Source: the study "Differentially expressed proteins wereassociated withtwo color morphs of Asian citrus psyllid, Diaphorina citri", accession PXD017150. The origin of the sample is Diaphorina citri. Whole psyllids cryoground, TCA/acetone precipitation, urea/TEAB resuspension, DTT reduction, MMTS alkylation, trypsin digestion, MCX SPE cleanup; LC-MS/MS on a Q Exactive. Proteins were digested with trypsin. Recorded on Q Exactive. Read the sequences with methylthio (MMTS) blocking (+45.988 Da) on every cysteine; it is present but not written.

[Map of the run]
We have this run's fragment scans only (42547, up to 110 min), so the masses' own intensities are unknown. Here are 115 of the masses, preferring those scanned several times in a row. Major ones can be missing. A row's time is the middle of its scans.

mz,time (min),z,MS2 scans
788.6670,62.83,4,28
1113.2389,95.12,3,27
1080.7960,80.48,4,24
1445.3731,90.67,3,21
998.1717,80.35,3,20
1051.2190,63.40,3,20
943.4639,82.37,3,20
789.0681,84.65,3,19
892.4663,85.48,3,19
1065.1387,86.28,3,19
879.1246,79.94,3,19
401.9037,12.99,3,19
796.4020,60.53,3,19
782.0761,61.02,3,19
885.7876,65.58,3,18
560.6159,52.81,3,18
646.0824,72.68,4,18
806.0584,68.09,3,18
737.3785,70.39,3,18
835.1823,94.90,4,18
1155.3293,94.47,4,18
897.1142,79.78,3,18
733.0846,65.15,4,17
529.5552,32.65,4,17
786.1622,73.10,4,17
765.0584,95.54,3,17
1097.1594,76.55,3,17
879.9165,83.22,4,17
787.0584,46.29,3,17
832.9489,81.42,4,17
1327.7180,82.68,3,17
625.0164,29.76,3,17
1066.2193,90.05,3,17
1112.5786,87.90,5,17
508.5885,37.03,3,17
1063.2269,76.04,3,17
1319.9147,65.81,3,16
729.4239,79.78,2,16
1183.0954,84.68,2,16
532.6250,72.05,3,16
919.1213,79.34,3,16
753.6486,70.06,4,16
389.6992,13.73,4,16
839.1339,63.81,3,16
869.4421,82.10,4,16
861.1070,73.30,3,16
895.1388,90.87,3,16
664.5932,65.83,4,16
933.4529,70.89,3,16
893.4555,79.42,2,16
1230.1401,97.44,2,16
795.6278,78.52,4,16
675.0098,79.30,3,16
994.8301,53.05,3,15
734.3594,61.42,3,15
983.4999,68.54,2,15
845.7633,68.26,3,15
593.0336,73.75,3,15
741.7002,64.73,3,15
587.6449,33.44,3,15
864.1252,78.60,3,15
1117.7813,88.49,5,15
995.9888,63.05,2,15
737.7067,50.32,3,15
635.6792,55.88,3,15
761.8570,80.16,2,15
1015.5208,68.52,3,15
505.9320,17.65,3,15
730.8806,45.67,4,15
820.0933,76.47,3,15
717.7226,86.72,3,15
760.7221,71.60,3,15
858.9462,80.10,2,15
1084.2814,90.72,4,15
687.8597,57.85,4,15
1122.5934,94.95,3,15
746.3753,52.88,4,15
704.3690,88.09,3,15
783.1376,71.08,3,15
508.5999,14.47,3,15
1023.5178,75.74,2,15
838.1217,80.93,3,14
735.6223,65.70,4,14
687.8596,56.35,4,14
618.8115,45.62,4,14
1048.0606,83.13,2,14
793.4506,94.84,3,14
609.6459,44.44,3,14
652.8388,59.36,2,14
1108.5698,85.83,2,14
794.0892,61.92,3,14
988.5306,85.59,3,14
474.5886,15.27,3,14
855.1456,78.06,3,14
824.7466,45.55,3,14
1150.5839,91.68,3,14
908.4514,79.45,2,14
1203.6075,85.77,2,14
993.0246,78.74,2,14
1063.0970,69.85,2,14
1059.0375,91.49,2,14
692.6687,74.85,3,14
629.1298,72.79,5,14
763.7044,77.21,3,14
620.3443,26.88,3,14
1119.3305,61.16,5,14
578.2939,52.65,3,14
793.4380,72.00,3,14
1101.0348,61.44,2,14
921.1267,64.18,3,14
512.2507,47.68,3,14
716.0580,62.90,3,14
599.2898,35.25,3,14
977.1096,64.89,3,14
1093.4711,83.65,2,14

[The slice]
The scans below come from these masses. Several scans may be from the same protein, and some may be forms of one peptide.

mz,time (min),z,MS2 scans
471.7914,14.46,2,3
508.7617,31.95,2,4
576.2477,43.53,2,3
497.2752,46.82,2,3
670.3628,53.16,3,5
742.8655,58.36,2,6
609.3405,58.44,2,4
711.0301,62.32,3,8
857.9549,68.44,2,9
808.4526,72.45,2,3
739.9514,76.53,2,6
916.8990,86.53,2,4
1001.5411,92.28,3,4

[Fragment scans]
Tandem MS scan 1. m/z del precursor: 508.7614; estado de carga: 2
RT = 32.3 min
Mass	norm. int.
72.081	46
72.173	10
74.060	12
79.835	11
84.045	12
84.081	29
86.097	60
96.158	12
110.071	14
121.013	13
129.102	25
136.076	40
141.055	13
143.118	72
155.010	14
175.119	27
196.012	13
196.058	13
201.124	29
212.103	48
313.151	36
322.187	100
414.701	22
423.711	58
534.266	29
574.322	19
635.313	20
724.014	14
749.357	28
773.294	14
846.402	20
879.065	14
Fragment annotation: y2 = 322.187; a2 = 143.118; imm(L/I) = 86.097; y7(2+) = 423.711; internal-PN = 212.103; internal-PNT = 313.151; y4 = 534.266; y6 = 749.357; y1 = 175.119; y7-H2O(2+) = 414.701; y5 = 635.313; y7 = 846.402; imm(T) = 74.060
Sequence: GIPNTPDFR
Confidence: confident
Close rivals: -
Source protein: Inorganic pyrophosphatase (LOC103505878, A0A1S3CV85)

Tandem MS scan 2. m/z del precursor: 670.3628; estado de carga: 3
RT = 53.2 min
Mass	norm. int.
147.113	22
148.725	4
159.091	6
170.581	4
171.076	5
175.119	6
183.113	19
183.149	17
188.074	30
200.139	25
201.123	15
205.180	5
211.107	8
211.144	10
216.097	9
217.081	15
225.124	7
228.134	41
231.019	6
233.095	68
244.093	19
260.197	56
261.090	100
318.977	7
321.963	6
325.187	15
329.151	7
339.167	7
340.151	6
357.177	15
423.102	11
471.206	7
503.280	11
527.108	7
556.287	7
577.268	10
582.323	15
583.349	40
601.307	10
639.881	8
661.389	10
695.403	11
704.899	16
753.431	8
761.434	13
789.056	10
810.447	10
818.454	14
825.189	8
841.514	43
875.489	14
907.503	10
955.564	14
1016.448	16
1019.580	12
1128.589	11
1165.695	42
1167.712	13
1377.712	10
Fragment annotation: b2 = 261.090; a2 = 233.095; y2 = 260.197; y7 = 841.514; y10 = 1165.695; internal-IN = 228.134; y10(2+) = 583.349; internal-IN-CO = 200.139; y1 = 147.113; internal-NE = 244.093; internal-PL-CO = 183.149; y12(2+) = 704.899; internal-PLN = 325.187; internal-EIN = 357.177; internal-PIKQD = 582.323; y14(2+) = 818.454; y8 = 955.564; y13(2+) = 761.434; y4 = 503.280; b5 = 601.307; internal-PL = 211.144; internal-NE-CO = 216.097; internal-EIN-H2O = 339.167
Sequence: MEINLNEPLNPIKQDIK
Confidence: confident
Close rivals: -
Source protein: Inorganic pyrophosphatase (LOC103505878, A0A1S3CV85)

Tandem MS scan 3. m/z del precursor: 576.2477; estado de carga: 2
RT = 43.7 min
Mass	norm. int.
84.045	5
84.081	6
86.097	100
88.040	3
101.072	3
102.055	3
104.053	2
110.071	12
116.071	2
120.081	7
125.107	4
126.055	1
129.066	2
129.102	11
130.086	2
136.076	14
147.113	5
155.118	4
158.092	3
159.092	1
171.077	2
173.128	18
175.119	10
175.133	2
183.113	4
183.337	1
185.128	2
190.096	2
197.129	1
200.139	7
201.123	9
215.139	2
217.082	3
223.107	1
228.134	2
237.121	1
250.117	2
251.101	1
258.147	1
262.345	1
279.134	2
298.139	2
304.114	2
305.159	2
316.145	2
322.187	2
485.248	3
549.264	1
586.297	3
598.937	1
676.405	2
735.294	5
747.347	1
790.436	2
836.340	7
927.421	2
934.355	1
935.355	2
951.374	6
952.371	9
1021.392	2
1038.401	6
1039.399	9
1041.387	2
Fragment annotation: imm(L/I) = 86.097; a2 = 173.128; imm(Y) = 136.076; y1 = 175.119; b2 = 201.123; imm(F) = 120.081; y6 = 836.340; y7 = 951.374; y8 = 1038.401; y5 = 735.294; b2-H2O = 183.113; y4 = 586.297; y3 = 485.248; imm(D) = 88.040; y1-NH3 = 158.092; internal-DT = 217.082; y2 = 322.187; b3-H2O = 298.139; y2-NH3 = 305.159; internal-SDT = 304.114; b3 = 316.145
Sequence: LSDTCTYFR
Confidence: confident
Close rivals: -
Source protein: Sarcalumenin (LOC103507509, A0A1S3CY59)

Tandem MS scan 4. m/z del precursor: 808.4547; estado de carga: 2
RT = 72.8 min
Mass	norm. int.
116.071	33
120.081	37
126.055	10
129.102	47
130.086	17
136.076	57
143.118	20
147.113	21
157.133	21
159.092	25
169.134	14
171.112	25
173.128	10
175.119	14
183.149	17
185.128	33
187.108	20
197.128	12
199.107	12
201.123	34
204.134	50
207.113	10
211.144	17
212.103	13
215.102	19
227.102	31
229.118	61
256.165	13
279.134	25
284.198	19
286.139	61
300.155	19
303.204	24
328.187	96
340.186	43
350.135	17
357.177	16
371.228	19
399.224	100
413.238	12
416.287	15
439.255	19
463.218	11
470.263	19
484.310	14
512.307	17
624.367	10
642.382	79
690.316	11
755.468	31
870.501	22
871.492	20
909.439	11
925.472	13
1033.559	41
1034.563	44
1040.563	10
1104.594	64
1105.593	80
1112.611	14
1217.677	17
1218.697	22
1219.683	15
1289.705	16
Fragment annotation: b4 = 399.224; b3 = 328.187; y10+i = 1105.593; y6 = 642.382; y10 = 1104.594; b2 = 229.118; internal-DVA = 286.139; imm(Y) = 136.076; y2 = 204.134; y1-H2O = 129.102; y9+i = 1034.563; internal-LPE = 340.186; y9 = 1033.559; a2 = 201.123; internal-AI = 185.128; y7 = 755.468; internal-PE = 227.102; internal-VA = 171.112; y3 = 303.204; y8 = 870.501; internal-AI-CO = 157.133; y1 = 147.113; y2-NH3 = 187.108; internal-VA-CO = 143.118; internal-VAI = 284.198; internal-PELV = 439.255; internal-DV = 215.102; a4 = 371.228; internal-LP-CO = 183.149; internal-AYD = 350.135; y11 = 1217.677; b5 = 512.307; internal-LP = 211.144; y1-NH3 = 130.086; y4 = 416.287; a5 = 484.310; internal-AIA = 256.165; internal-PE-CO = 199.107; internal-IAYD = 463.218; y6-H2O = 624.367
Sequence: LDVAIAYDLPELVGK
Confidence: confident
Close rivals: -
Source protein: Sarcalumenin (LOC103507509, A0A1S3CY59)

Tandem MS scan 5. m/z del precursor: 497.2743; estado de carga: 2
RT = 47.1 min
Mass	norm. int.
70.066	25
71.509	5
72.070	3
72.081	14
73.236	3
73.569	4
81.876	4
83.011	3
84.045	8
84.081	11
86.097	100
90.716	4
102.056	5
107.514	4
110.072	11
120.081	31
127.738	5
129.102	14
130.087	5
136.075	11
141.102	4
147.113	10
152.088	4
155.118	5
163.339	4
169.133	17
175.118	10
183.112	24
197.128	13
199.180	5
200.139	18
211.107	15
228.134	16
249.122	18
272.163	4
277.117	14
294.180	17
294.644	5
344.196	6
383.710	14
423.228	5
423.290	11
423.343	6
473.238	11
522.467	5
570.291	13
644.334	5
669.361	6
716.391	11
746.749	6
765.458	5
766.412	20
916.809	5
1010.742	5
Fragment annotation: imm(L/I) = 86.097; imm(F) = 120.081; imm(P) = 70.066; y6 = 766.412; internal-FE-CO = 249.122; a2 = 200.139; y2 = 294.180; internal-PV-CO = 169.133; b2 = 228.134; b2-NH3 = 211.107; imm(V) = 72.081; internal-FE = 277.117; y6(2+) = 383.710; y1-H2O = 129.102; internal-PV = 197.128; y4 = 570.291; imm(K-NH3) = 84.081; internal-PVFE = 473.238; y1 = 147.113; imm(E-H2O) = 84.045; y5 = 669.361; internal-PVF = 344.196; imm(E) = 102.056; y1-NH3 = 130.087; y3 = 423.228
Sequence: LNPVFEFK
Confidence: confident
Close rivals: -
Source protein: Sarcalumenin (LOC103507509, A0A1S3CY59)

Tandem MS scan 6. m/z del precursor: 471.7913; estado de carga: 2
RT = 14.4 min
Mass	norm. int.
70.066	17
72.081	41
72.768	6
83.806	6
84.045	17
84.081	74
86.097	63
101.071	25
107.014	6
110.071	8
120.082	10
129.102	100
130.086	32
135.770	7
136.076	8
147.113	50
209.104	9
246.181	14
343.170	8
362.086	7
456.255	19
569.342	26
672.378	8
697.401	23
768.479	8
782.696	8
Fragment annotation: y1-H2O = 129.102; imm(K-NH3) = 84.081; imm(L/I) = 86.097; y1 = 147.113; imm(V) = 72.081; y1-NH3 = 130.086; b5 = 569.342; imm(Q) = 101.071; b6 = 697.401; b4 = 456.255; imm(E-H2O) = 84.045; y2 = 246.181; b3 = 343.170
Sequence: RGEIIQVK
Confidence: probable
Close rivals: -
Source protein: Inorganic pyrophosphatase (LOC103505878, A0A1S3CV85)

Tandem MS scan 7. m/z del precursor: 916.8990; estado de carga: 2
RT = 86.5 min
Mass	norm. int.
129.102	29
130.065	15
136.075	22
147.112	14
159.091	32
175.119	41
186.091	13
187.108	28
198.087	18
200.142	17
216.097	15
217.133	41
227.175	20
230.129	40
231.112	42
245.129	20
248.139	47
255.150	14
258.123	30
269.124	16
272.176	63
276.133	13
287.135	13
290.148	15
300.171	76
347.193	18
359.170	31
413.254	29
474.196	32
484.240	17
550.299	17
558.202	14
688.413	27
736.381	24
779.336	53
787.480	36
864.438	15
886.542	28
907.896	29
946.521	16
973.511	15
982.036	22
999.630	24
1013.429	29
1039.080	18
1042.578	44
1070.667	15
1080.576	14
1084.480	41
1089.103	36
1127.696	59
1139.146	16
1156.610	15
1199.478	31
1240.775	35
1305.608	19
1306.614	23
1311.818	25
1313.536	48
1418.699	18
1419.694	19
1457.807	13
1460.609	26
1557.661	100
Fragment annotation: y12 = 1557.661; y12(2+) = 779.336; y10 = 1313.536; a2 = 248.139; y1 = 175.119; y8 = 1084.480; imm(W) = 159.091; internal-PFND = 474.196; y9 = 1199.478; internal-PFN = 359.170; b2-H2O = 258.123; precursor-H2O(2+) = 907.896; y7 = 1013.429; y11 = 1460.609; y5 = 736.381; y4 = 550.299; y6 = 864.438; y2 = 290.148; b2 = 276.133
Sequence: QFPFNDACQWFIDR
Confidence: confident
Close rivals: -
Source protein: Sarcalumenin (LOC103507509, A0A1S3CY59)
Probably mixed in: GGTAWVTLATNDSYALGALVVANSLKR, 3+, precursor 916.83. Ions: b3 = 216.097; b4 = 287.135; y6 = 688.413; y7 = 787.480; y8 = 886.542; y9 = 999.630; y10 = 1070.667; y11 = 1127.696; y12 = 1240.775; y13 = 1311.818

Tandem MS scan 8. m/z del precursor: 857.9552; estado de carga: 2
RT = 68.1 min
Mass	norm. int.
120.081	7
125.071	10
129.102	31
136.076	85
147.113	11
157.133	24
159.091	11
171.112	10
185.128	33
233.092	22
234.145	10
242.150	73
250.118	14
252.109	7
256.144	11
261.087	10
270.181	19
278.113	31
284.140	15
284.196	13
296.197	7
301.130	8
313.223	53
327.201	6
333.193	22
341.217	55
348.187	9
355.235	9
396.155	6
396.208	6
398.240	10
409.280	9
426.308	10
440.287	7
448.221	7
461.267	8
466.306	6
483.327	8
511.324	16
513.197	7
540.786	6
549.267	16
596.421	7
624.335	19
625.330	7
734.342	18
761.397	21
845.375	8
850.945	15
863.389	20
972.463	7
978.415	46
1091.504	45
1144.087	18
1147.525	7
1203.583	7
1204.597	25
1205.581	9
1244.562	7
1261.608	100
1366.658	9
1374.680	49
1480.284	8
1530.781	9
Fragment annotation: y11 = 1261.608; b3 = 242.150; b4 = 341.217; a4 = 313.223; y12 = 1374.680; y8 = 978.415; y9 = 1091.504; b2 = 185.128; y1-H2O = 129.102; y10 = 1204.597; a2 = 157.133; y2 = 333.193; y7 = 863.389; internal-LGV = 270.181; y6 = 734.342; y4 = 549.267; b6 = 511.324; internal-IGL = 284.196; imm(W) = 159.091; y1 = 147.113; internal-LG = 171.112; y14 = 1530.781; a6 = 483.327; y7-H2O = 845.375; y3 = 448.221; internal-GVIG = 327.201
Sequence: ALGVIGLIDEGQTDWK
Confidence: confident
Close rivals: -
Source protein: Inorganic pyrophosphatase (LOC103505878, A0A1S3CV85)
Probably mixed in: YNYDYAHNYYDDVIHYLNSK, 3+, precursor 857.38. Ions: y2 = 234.145; b2 = 278.113; y3 = 348.187; y5 = 624.335; y6 = 761.397; y11 = 1366.658

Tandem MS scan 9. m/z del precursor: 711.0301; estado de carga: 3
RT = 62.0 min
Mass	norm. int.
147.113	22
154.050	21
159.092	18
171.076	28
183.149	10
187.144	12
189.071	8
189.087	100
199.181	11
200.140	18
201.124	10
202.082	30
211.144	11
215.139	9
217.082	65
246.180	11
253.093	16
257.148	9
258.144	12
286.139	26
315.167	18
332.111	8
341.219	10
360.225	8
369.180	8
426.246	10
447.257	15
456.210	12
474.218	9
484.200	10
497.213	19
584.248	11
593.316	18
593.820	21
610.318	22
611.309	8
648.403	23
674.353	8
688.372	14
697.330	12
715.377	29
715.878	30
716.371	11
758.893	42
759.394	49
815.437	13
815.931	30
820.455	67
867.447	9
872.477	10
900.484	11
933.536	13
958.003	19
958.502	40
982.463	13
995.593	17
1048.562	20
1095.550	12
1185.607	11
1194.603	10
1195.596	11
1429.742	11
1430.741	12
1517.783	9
Fragment annotation: a2 = 189.087; y7 = 820.455; b2 = 217.082; y13(2+)+i = 759.394; y13(2+) = 758.893; y17(2+)+i = 958.502; y12(2+)+i = 715.878; internal-SN = 202.082; y12(2+) = 715.377; internal-N(deam)GL = 286.139; y5 = 610.318; y1 = 147.113; y10(2+)+i = 593.820; y9 = 1048.562; internal-PFHD = 497.213; y17(2+) = 958.003; y10(2+) = 593.316; internal-HD = 253.093; y4 = 447.257; y8 = 933.536; y14(2+) = 815.437; y12+i = 1430.741; y10 = 1185.607; y16(2+) = 900.484; y12 = 1429.742; internal-IP = 211.144; y2 = 246.180; b5-H2O = 484.200; internal-IS = 201.124; internal-IP-CO = 183.149; b3 = 332.111; internal-PLYSNV = 674.353; y3 = 360.225
Sequence: SEN(deam)GLISPFHDIPLYSNVK
Confidence: confident
Close rivals: -
Source protein: Inorganic pyrophosphatase (LOC103505878, A0A1S3CV85)

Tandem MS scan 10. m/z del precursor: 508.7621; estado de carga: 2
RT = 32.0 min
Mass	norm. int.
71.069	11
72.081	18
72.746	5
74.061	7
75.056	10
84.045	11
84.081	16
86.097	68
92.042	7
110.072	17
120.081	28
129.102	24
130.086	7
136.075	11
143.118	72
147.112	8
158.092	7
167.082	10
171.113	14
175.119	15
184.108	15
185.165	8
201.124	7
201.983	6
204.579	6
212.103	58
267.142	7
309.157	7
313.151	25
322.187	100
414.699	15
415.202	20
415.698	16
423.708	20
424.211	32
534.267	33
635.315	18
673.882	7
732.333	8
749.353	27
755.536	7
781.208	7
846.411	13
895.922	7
Same precursor as scan 1 and at about the same time. The peaks in common include that scan's y1, y2, y4, y5, y6, y7 and y7(2+).
Fragment annotation: y2 = 322.187; a2 = 143.118; imm(L/I) = 86.097; internal-PN = 212.103; y4 = 534.267; imm(F) = 120.081; y6 = 749.353; internal-PNT = 313.151; y7(2+) = 423.708; y5 = 635.315; y1 = 175.119; y7-H2O(2+) = 414.699; internal-PN-CO = 184.108; b2 = 171.113; y7 = 846.411; y6-NH3 = 732.333; imm(T) = 74.061; y1-NH3 = 158.092; y5-H2O(2+) = 309.157
Sequence: GIPNTPDFR
Confidence: confident
Close rivals: -
Source protein: Inorganic pyrophosphatase (LOC103505878, A0A1S3CV85)

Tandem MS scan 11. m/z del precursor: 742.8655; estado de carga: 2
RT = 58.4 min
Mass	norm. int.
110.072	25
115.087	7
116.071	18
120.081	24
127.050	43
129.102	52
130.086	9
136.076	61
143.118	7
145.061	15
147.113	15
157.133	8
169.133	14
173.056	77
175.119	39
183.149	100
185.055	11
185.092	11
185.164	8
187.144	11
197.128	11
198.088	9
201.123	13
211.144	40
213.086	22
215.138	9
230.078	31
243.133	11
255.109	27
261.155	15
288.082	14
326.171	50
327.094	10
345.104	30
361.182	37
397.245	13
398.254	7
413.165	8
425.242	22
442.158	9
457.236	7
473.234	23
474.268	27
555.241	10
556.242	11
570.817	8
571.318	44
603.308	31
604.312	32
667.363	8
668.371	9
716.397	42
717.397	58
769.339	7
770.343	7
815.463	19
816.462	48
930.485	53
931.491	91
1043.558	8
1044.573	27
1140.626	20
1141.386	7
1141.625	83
Fragment annotation: b2 = 173.056; y8 = 930.485; internal-DPI = 326.171; y6 = 716.397; y1 = 175.119; y3 = 361.182; b3 = 230.078; y5 = 603.308; b4 = 345.104; y4 = 474.268; internal-PIDV = 425.242; y10 = 1140.626; y7 = 815.463; a2 = 145.061; internal-DGD = 288.082; b6 = 555.241; b4-H2O = 327.094; b5 = 442.158; internal-PIDVLE = 667.363; y10(2+) = 570.817; y4-NH3 = 457.236; b8 = 769.339
Sequence: GDGDPIDVLEIGER
Confidence: confident
Close rivals: -
Source protein: Inorganic pyrophosphatase (LOC103505878, A0A1S3CV85)

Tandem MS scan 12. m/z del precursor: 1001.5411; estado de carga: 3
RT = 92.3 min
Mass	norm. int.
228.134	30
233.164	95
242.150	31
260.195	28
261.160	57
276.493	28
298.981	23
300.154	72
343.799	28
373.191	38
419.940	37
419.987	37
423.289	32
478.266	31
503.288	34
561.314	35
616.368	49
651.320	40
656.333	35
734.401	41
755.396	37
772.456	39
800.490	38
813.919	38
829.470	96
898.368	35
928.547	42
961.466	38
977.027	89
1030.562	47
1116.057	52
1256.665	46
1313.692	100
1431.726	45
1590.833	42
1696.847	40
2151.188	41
Fragment annotation: y12 = 1313.692; internal-IF-CO = 233.164; y18(2+) = 977.027; b3 = 300.154; internal-IF = 261.160; y20(2+) = 1116.057; y5 = 616.368; y9 = 1030.562; y11 = 1256.665; b14 = 1590.833; b7 = 772.456; y7 = 800.490; y14-H2O(2+) = 755.396; y4 = 503.288; internal-QL = 242.150; y2 = 260.195
Sequence: ADIIFLVYDPSKLDVGPETEAILDQLK
Confidence: probable
Close rivals: -
Source protein: Sarcalumenin (LOC103507509, A0A1S3CY59)

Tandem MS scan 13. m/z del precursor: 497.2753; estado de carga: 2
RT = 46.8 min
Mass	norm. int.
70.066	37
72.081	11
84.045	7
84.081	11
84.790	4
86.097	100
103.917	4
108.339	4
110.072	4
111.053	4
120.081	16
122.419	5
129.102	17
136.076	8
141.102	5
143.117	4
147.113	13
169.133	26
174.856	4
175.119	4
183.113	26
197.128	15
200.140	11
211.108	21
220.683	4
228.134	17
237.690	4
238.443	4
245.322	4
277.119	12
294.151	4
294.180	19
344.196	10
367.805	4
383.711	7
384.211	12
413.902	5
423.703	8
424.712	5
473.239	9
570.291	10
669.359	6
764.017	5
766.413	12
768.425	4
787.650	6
Same precursor as scan 5 and at about the same time. The peaks in common include scan 5's b2, y1, y2, y4, y5, y6 and y6(2+).
Fragment annotation: imm(L/I) = 86.097; imm(P) = 70.066; internal-PV-CO = 169.133; b2-NH3 = 211.108; y2 = 294.180; y1-H2O = 129.102; b2 = 228.134; imm(F) = 120.081; internal-PV = 197.128; y1 = 147.113; y6 = 766.413; internal-FE = 277.119; a2 = 200.140; imm(V) = 72.081; imm(K-NH3) = 84.081; internal-PVF = 344.196; y4 = 570.291; internal-PVFE = 473.239; y6(2+) = 383.711; imm(E-H2O) = 84.045; y5 = 669.359
Sequence: LNPVFEFK
Confidence: confident
Close rivals: -
Source protein: Sarcalumenin (LOC103507509, A0A1S3CY59)

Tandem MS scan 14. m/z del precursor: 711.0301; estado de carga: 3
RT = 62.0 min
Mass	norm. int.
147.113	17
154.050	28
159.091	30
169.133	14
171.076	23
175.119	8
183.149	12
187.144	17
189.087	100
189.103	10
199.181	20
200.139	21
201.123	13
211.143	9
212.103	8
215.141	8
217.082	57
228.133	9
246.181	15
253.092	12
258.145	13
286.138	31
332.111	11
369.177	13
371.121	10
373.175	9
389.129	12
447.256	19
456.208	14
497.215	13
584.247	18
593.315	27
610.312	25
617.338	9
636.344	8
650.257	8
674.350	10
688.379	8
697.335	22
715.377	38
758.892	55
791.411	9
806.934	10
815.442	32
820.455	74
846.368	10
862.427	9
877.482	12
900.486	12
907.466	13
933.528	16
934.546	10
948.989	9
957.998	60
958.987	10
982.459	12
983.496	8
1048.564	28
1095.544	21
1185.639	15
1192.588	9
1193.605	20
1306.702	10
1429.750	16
The same precursor as scan 9 and at about the same time. Shared peaks include that scan's y9, y10(2+), y12, y12(2+), y13(2+), y14(2+), y16(2+) and y17(2+).
Fragment annotation: a2 = 189.087; y7 = 820.455; y17(2+) = 957.998; b2 = 217.082; y13(2+) = 758.892; y12(2+) = 715.377; y14(2+) = 815.442; internal-N(deam)GL = 286.138; y9 = 1048.564; y10(2+) = 593.315; y5 = 610.312; y4 = 447.256; y1 = 147.113; y8 = 933.528; y12 = 1429.750; y2 = 246.181; internal-IS = 201.123; internal-PFHD = 497.215; b4 = 389.129; internal-HD = 253.092; y16(2+) = 900.486; internal-IP-CO = 183.149; b3 = 332.111; internal-PLYSNV = 674.350; b4-H2O = 371.121; y17-H2O(2+) = 948.989; internal-IP = 211.143
Sequence: SEN(deam)GLISPFHDIPLYSNVK
Confidence: confident
Close rivals: -
Source protein: Inorganic pyrophosphatase (LOC103505878, A0A1S3CV85)

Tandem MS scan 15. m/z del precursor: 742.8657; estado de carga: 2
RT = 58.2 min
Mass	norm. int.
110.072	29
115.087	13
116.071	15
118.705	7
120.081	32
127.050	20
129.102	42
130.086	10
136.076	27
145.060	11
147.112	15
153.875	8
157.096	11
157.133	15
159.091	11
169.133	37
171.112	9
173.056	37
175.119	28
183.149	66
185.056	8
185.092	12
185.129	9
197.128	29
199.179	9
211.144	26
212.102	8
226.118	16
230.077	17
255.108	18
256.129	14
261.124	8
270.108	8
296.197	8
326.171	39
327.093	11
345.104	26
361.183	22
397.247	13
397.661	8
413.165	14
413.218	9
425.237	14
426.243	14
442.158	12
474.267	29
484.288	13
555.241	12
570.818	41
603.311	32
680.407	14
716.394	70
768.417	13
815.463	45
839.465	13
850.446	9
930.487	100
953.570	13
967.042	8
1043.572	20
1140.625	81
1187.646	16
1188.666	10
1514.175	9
The same precursor as scan 11 and at about the same time. Shared peaks include scan 11's y3, y4, y5, y6, y7, y8, y10 and y10(2+).
Fragment annotation: y8 = 930.487; y10 = 1140.625; y6 = 716.394; internal-PI-CO = 183.149; y7 = 815.463; y10(2+) = 570.818; internal-DPI = 326.171; b2 = 173.056; y5 = 603.311; y4 = 474.267; y1 = 175.119; internal-PI = 211.144; b4 = 345.104; y3 = 361.183; y9 = 1043.572; b3 = 230.077; internal-PIDV = 425.237; b6 = 555.241; b5 = 442.158; b4-H2O = 327.093; a2 = 145.060; internal-IG = 171.112; internal-GDP = 270.108
Sequence: GDGDPIDVLEIGER
Confidence: confident
Close rivals: -
Source protein: Inorganic pyrophosphatase (LOC103505878, A0A1S3CV85)

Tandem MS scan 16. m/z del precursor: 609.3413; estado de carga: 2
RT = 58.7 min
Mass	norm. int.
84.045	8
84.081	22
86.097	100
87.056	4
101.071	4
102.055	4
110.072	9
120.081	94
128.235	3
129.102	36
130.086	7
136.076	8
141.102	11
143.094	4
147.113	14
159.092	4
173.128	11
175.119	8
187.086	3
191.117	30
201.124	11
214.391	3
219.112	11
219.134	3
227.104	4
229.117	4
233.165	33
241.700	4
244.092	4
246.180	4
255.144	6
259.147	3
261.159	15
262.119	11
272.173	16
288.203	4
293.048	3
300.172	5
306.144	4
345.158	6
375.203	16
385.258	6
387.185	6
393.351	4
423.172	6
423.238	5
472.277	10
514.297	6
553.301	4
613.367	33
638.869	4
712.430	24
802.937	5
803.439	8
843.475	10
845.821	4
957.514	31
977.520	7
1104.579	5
Fragment annotation: imm(L/I) = 86.097; imm(F) = 120.081; a2 = 233.165; y5 = 613.367; y8 = 957.514; y6 = 712.430; y2 = 272.173; b3 = 375.203; b2 = 261.159; internal-VE-CO = 201.124; internal-FN = 262.119; y7 = 843.475; y1 = 175.119; imm(E-H2O) = 84.045; y3 = 385.258; y4 = 514.297; internal-NMV = 345.158; y2-NH3 = 255.144; y9 = 1104.579; imm(E) = 102.055; imm(N) = 87.056; internal-VE = 229.117
Sequence: IFNMVVEIPR
Confidence: confident
Close rivals: -
Source protein: Inorganic pyrophosphatase (LOC103505878, A0A1S3CV85)

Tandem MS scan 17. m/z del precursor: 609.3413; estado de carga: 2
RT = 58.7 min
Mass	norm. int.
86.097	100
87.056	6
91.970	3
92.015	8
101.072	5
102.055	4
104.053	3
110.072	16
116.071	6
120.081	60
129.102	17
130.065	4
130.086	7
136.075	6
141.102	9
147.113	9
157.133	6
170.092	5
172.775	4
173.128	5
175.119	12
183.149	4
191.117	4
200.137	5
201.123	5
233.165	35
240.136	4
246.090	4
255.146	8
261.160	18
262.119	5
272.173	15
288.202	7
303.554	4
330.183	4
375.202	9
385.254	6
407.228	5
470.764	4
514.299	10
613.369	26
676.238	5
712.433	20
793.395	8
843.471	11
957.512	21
Same precursor as scan 16 and at about the same time. Recurring here: scan 16's y1, y2, y3, y4, y5, y6, y7 and y8.
Fragment annotation: imm(L/I) = 86.097; imm(F) = 120.081; a2 = 233.165; y5 = 613.369; y8 = 957.512; y6 = 712.433; b2 = 261.160; y2 = 272.173; y1 = 175.119; y7 = 843.471; y4 = 514.299; b3 = 375.202; y2-NH3 = 255.146; imm(N) = 87.056; y3 = 385.254; internal-FN = 262.119; imm(E) = 102.055; internal-MVV = 330.183; internal-NM = 246.090; imm(M) = 104.053
Sequence: IFNMVVEIPR
Confidence: confident
Close rivals: -
Source protein: Inorganic pyrophosphatase (LOC103505878, A0A1S3CV85)

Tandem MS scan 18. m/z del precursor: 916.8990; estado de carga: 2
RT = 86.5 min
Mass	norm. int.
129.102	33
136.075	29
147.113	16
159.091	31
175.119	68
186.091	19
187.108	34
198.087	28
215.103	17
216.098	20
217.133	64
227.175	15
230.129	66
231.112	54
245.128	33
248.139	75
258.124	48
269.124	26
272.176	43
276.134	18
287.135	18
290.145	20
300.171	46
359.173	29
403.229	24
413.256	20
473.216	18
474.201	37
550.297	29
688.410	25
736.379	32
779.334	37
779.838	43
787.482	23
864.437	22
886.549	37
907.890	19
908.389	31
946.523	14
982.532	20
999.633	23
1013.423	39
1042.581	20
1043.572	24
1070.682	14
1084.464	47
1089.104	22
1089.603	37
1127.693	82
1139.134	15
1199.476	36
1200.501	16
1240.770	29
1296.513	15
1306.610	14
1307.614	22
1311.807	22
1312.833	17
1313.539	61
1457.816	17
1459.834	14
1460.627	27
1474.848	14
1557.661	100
The same precursor as scan 7 and at about the same time. The peaks in common include scan 7's y4, y5, y6, y7, y8, y10, y12 and y12(2+).
Fragment annotation: y12 = 1557.661; a2 = 248.139; y1 = 175.119; y10 = 1313.539; b2-H2O = 258.124; y8 = 1084.464; y12(2+)+i = 779.838; y7 = 1013.423; internal-PFND = 474.201; y12(2+) = 779.334; y5 = 736.379; precursor-NH3(2+) = 908.389; imm(W) = 159.091; internal-PFN = 359.173; y4 = 550.297; y3 = 403.229; y6 = 864.437; y2 = 290.145; precursor-H2O(2+) = 907.890; b2 = 276.134; y10-NH3 = 1296.513
Sequence: QFPFNDACQWFIDR
Confidence: confident
Close rivals: -
Source protein: Sarcalumenin (LOC103507509, A0A1S3CY59)
Probably mixed in: GGTAWVTLATNDSYALGALVVANSLKR, 3+, precursor 916.83. Ions: b3 = 216.098; b4 = 287.135; b5 = 473.216; y6 = 688.410; y7 = 787.482; y8 = 886.549; y9 = 999.633; y11 = 1127.693; y12 = 1240.770; y13 = 1311.807

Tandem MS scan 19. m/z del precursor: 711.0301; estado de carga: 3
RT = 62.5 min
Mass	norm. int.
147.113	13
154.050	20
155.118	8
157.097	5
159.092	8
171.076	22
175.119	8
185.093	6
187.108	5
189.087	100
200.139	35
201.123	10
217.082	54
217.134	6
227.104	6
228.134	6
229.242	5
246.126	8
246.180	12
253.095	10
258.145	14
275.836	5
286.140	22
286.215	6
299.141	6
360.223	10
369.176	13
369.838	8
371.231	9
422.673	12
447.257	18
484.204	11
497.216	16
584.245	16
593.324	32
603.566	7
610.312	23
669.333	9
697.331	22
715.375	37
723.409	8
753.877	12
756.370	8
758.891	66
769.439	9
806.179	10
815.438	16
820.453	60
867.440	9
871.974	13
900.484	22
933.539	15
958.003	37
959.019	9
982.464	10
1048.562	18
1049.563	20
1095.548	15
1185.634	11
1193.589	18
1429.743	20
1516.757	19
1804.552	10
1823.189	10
Same precursor as scan 9. Shared peaks include scan 9's y9, y10(2+), y12, y12(2+), y13(2+), y14(2+), y16(2+) and y17(2+).
Fragment annotation: a2 = 189.087; y13(2+) = 758.891; y7 = 820.453; b2 = 217.082; y17(2+) = 958.003; y12(2+) = 715.375; y10(2+) = 593.324; y5 = 610.312; y16(2+) = 900.484; internal-N(deam)GL = 286.140; y12 = 1429.743; y9+i = 1049.563; y13 = 1516.757; y4 = 447.257; y9 = 1048.562; internal-PFHD = 497.216; y14(2+) = 815.438; y8 = 933.539; y15(2+) = 871.974; y1 = 147.113; y2 = 246.180; b5-H2O = 484.204; y10 = 1185.634; internal-IS = 201.123; y3 = 360.223; internal-HD = 253.095; internal-GLIS = 371.231; y6 = 723.409; internal-SP = 185.093; internal-SP-CO = 157.097
Sequence: SEN(deam)GLISPFHDIPLYSNVK
Confidence: probable
Close rivals: -
Source protein: Inorganic pyrophosphatase (LOC103505878, A0A1S3CV85)

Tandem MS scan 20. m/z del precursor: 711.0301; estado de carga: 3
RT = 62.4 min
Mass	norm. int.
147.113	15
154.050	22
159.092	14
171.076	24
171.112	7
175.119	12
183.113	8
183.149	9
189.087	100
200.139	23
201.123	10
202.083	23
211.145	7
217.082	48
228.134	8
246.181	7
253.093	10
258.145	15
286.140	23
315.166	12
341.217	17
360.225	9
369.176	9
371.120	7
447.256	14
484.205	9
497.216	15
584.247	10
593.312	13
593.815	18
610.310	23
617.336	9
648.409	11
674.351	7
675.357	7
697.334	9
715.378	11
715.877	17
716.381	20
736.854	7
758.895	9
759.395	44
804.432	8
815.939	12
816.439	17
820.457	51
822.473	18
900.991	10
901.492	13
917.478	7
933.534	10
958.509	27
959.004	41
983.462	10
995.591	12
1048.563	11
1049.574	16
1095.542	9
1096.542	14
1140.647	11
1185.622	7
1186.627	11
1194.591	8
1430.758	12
The same precursor as scan 9 and at about the same time. Recurring here: that scan's y4, y7, y8, y9, y10, y10(2+), y12(2+) and y13(2+).
Fragment annotation: a2 = 189.087; y7 = 820.457; b2 = 217.082; internal-N(deam)GL = 286.140; y12(2+)+2i = 716.381; y10(2+)+i = 593.815; y12(2+)+i = 715.877; y1 = 147.113; internal-PFHD = 497.216; y4 = 447.256; y10(2+) = 593.312; y12(2+) = 715.378; y9 = 1048.563; y8 = 933.534; y13(2+) = 758.895; b5-H2O = 484.205; y3 = 360.225; y2 = 246.181; b4-H2O = 371.120; y10 = 1185.622; internal-PLYSNV = 674.351
Sequence: SEN(deam)GLISPFHDIPLYSNVK
Confidence: probable
Close rivals: -
Source protein: Inorganic pyrophosphatase (LOC103505878, A0A1S3CV85)

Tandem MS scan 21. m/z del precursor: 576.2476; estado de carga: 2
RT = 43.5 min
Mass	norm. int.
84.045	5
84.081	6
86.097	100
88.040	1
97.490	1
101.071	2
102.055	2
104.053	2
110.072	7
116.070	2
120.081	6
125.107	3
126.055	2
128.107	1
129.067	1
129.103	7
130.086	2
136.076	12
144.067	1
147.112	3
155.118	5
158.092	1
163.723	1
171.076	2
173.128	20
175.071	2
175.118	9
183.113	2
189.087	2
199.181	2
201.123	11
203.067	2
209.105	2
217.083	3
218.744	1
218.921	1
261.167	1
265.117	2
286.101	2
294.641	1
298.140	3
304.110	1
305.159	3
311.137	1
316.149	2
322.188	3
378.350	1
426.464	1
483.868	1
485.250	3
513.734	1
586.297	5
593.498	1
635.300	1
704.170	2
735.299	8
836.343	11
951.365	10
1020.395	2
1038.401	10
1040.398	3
The same precursor as scan 3 and at about the same time. Shared peaks include scan 3's y1, y2, y3, y4, y5, y6, y7 and y8.
Fragment annotation: imm(L/I) = 86.097; a2 = 173.128; imm(Y) = 136.076; b2 = 201.123; y6 = 836.343; y8 = 1038.401; y7 = 951.365; y1 = 175.118; y5 = 735.299; imm(F) = 120.081; y4 = 586.297; b3-H2O = 298.140; y2 = 322.188; y2-NH3 = 305.159; internal-DT = 217.083; y3 = 485.250; b2-H2O = 183.113; internal-SD = 203.067; y8-H2O = 1020.395; internal-DT-CO = 189.087; b3 = 316.149; internal-SD-CO = 175.071; internal-TY = 265.117; imm(D) = 88.040; y1-NH3 = 158.092; internal-YF = 311.137
Sequence: LSDTCTYFR
Confidence: confident
Close rivals: -
Source protein: Sarcalumenin (LOC103507509, A0A1S3CY59)

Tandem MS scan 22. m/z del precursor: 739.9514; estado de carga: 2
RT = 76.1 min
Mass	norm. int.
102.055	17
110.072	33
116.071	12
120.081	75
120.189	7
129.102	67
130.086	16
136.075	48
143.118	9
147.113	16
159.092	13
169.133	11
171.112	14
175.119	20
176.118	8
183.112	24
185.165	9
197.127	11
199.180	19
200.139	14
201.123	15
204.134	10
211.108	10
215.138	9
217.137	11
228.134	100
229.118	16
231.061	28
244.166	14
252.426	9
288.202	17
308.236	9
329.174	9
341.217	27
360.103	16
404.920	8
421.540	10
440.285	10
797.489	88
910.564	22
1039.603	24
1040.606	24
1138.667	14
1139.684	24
Fragment annotation: b2 = 228.134; y7 = 797.489; b3 = 341.217; y9+i = 1040.606; y9 = 1039.603; y8 = 910.564; y1 = 175.119; y2 = 288.202; imm(E) = 102.055; y10 = 1138.667; a2 = 200.139; b2-NH3 = 211.108; b4 = 440.285
Sequence: INIVEIPGILEIR
Confidence: confident
Close rivals: -
Source protein: Sarcalumenin (LOC103507509, A0A1S3CY59)

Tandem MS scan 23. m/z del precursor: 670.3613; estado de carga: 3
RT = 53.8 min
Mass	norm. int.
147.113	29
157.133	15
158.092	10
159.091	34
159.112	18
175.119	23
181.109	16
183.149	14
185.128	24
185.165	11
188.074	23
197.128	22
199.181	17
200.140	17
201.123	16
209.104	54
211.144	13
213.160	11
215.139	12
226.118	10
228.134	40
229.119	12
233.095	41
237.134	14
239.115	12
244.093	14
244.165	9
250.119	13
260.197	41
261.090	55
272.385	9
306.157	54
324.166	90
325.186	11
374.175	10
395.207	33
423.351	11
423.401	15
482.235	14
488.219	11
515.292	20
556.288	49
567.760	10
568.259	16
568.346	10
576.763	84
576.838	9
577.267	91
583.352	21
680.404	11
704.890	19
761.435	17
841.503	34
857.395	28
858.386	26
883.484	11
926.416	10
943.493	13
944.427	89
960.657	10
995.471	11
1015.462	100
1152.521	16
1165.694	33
The same precursor as scan 2. Shared peaks include scan 2's b2, y1, y2, y10, y10(2+), y12(2+) and y13(2+).
Fragment annotation: b2 = 261.090; y2 = 260.197; a2 = 233.095; y10 = 1165.694; y1 = 147.113; y10(2+) = 583.352; y12(2+) = 704.890; y13(2+) = 761.435; b4 = 488.219; b3 = 374.175
Sequence: MEINLNEPLNPIKQDIK
Confidence: confident
Close rivals: -
Source protein: Inorganic pyrophosphatase (LOC103505878, A0A1S3CV85)

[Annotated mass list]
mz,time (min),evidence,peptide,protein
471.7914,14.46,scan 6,RGEIIQVK,Inorganic pyrophosphatase (A0A1S3CV85)
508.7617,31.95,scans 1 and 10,GIPNTPDFR,Inorganic pyrophosphatase (A0A1S3CV85)
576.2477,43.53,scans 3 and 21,LSDTCTYFR,Sarcalumenin (A0A1S3CY59)
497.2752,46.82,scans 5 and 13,LNPVFEFK,Sarcalumenin (A0A1S3CY59)
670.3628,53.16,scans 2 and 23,MEINLNEPLNPIKQDIK,Inorganic pyrophosphatase (A0A1S3CV85)
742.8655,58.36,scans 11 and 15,GDGDPIDVLEIGER,Inorganic pyrophosphatase (A0A1S3CV85)
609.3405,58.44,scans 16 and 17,IFNMVVEIPR,Inorganic pyrophosphatase (A0A1S3CV85)
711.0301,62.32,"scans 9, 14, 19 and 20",SEN(deam)GLISPFHDIPLYSNVK,Inorganic pyrophosphatase (A0A1S3CV85)
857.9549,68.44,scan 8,ALGVIGLIDEGQTDWK,Inorganic pyrophosphatase (A0A1S3CV85)
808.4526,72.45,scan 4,LDVAIAYDLPELVGK,Sarcalumenin (A0A1S3CY59)
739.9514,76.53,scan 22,INIVEIPGILEIR,Sarcalumenin (A0A1S3CY59)
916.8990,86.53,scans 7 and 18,QFPFNDACQWFIDR,Sarcalumenin (A0A1S3CY59)
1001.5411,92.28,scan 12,ADIIFLVYDPSKLDVGPETEAILDQLK,Sarcalumenin (A0A1S3CY59)

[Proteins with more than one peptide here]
- Scans 1, 2, 6, 8, 9, 10, 11, 14, 15, 16, 17, 19, 20 and 23: 7 peptides of Inorganic pyrophosphatase (LOC103505878, A0A1S3CV85). These scans cover residues 42-50, 55-73, 76-85, 91-107, 148-161 and 165-188 of its 270 residues.
- Scans 3, 4, 5, 7, 12, 13, 18, 21 and 22: 6 peptides of Sarcalumenin (LOC103507509, A0A1S3CY59). These scans cover residues 496-508, 514-554, 717-724, 726-734 and 741-755 of its 778 residues.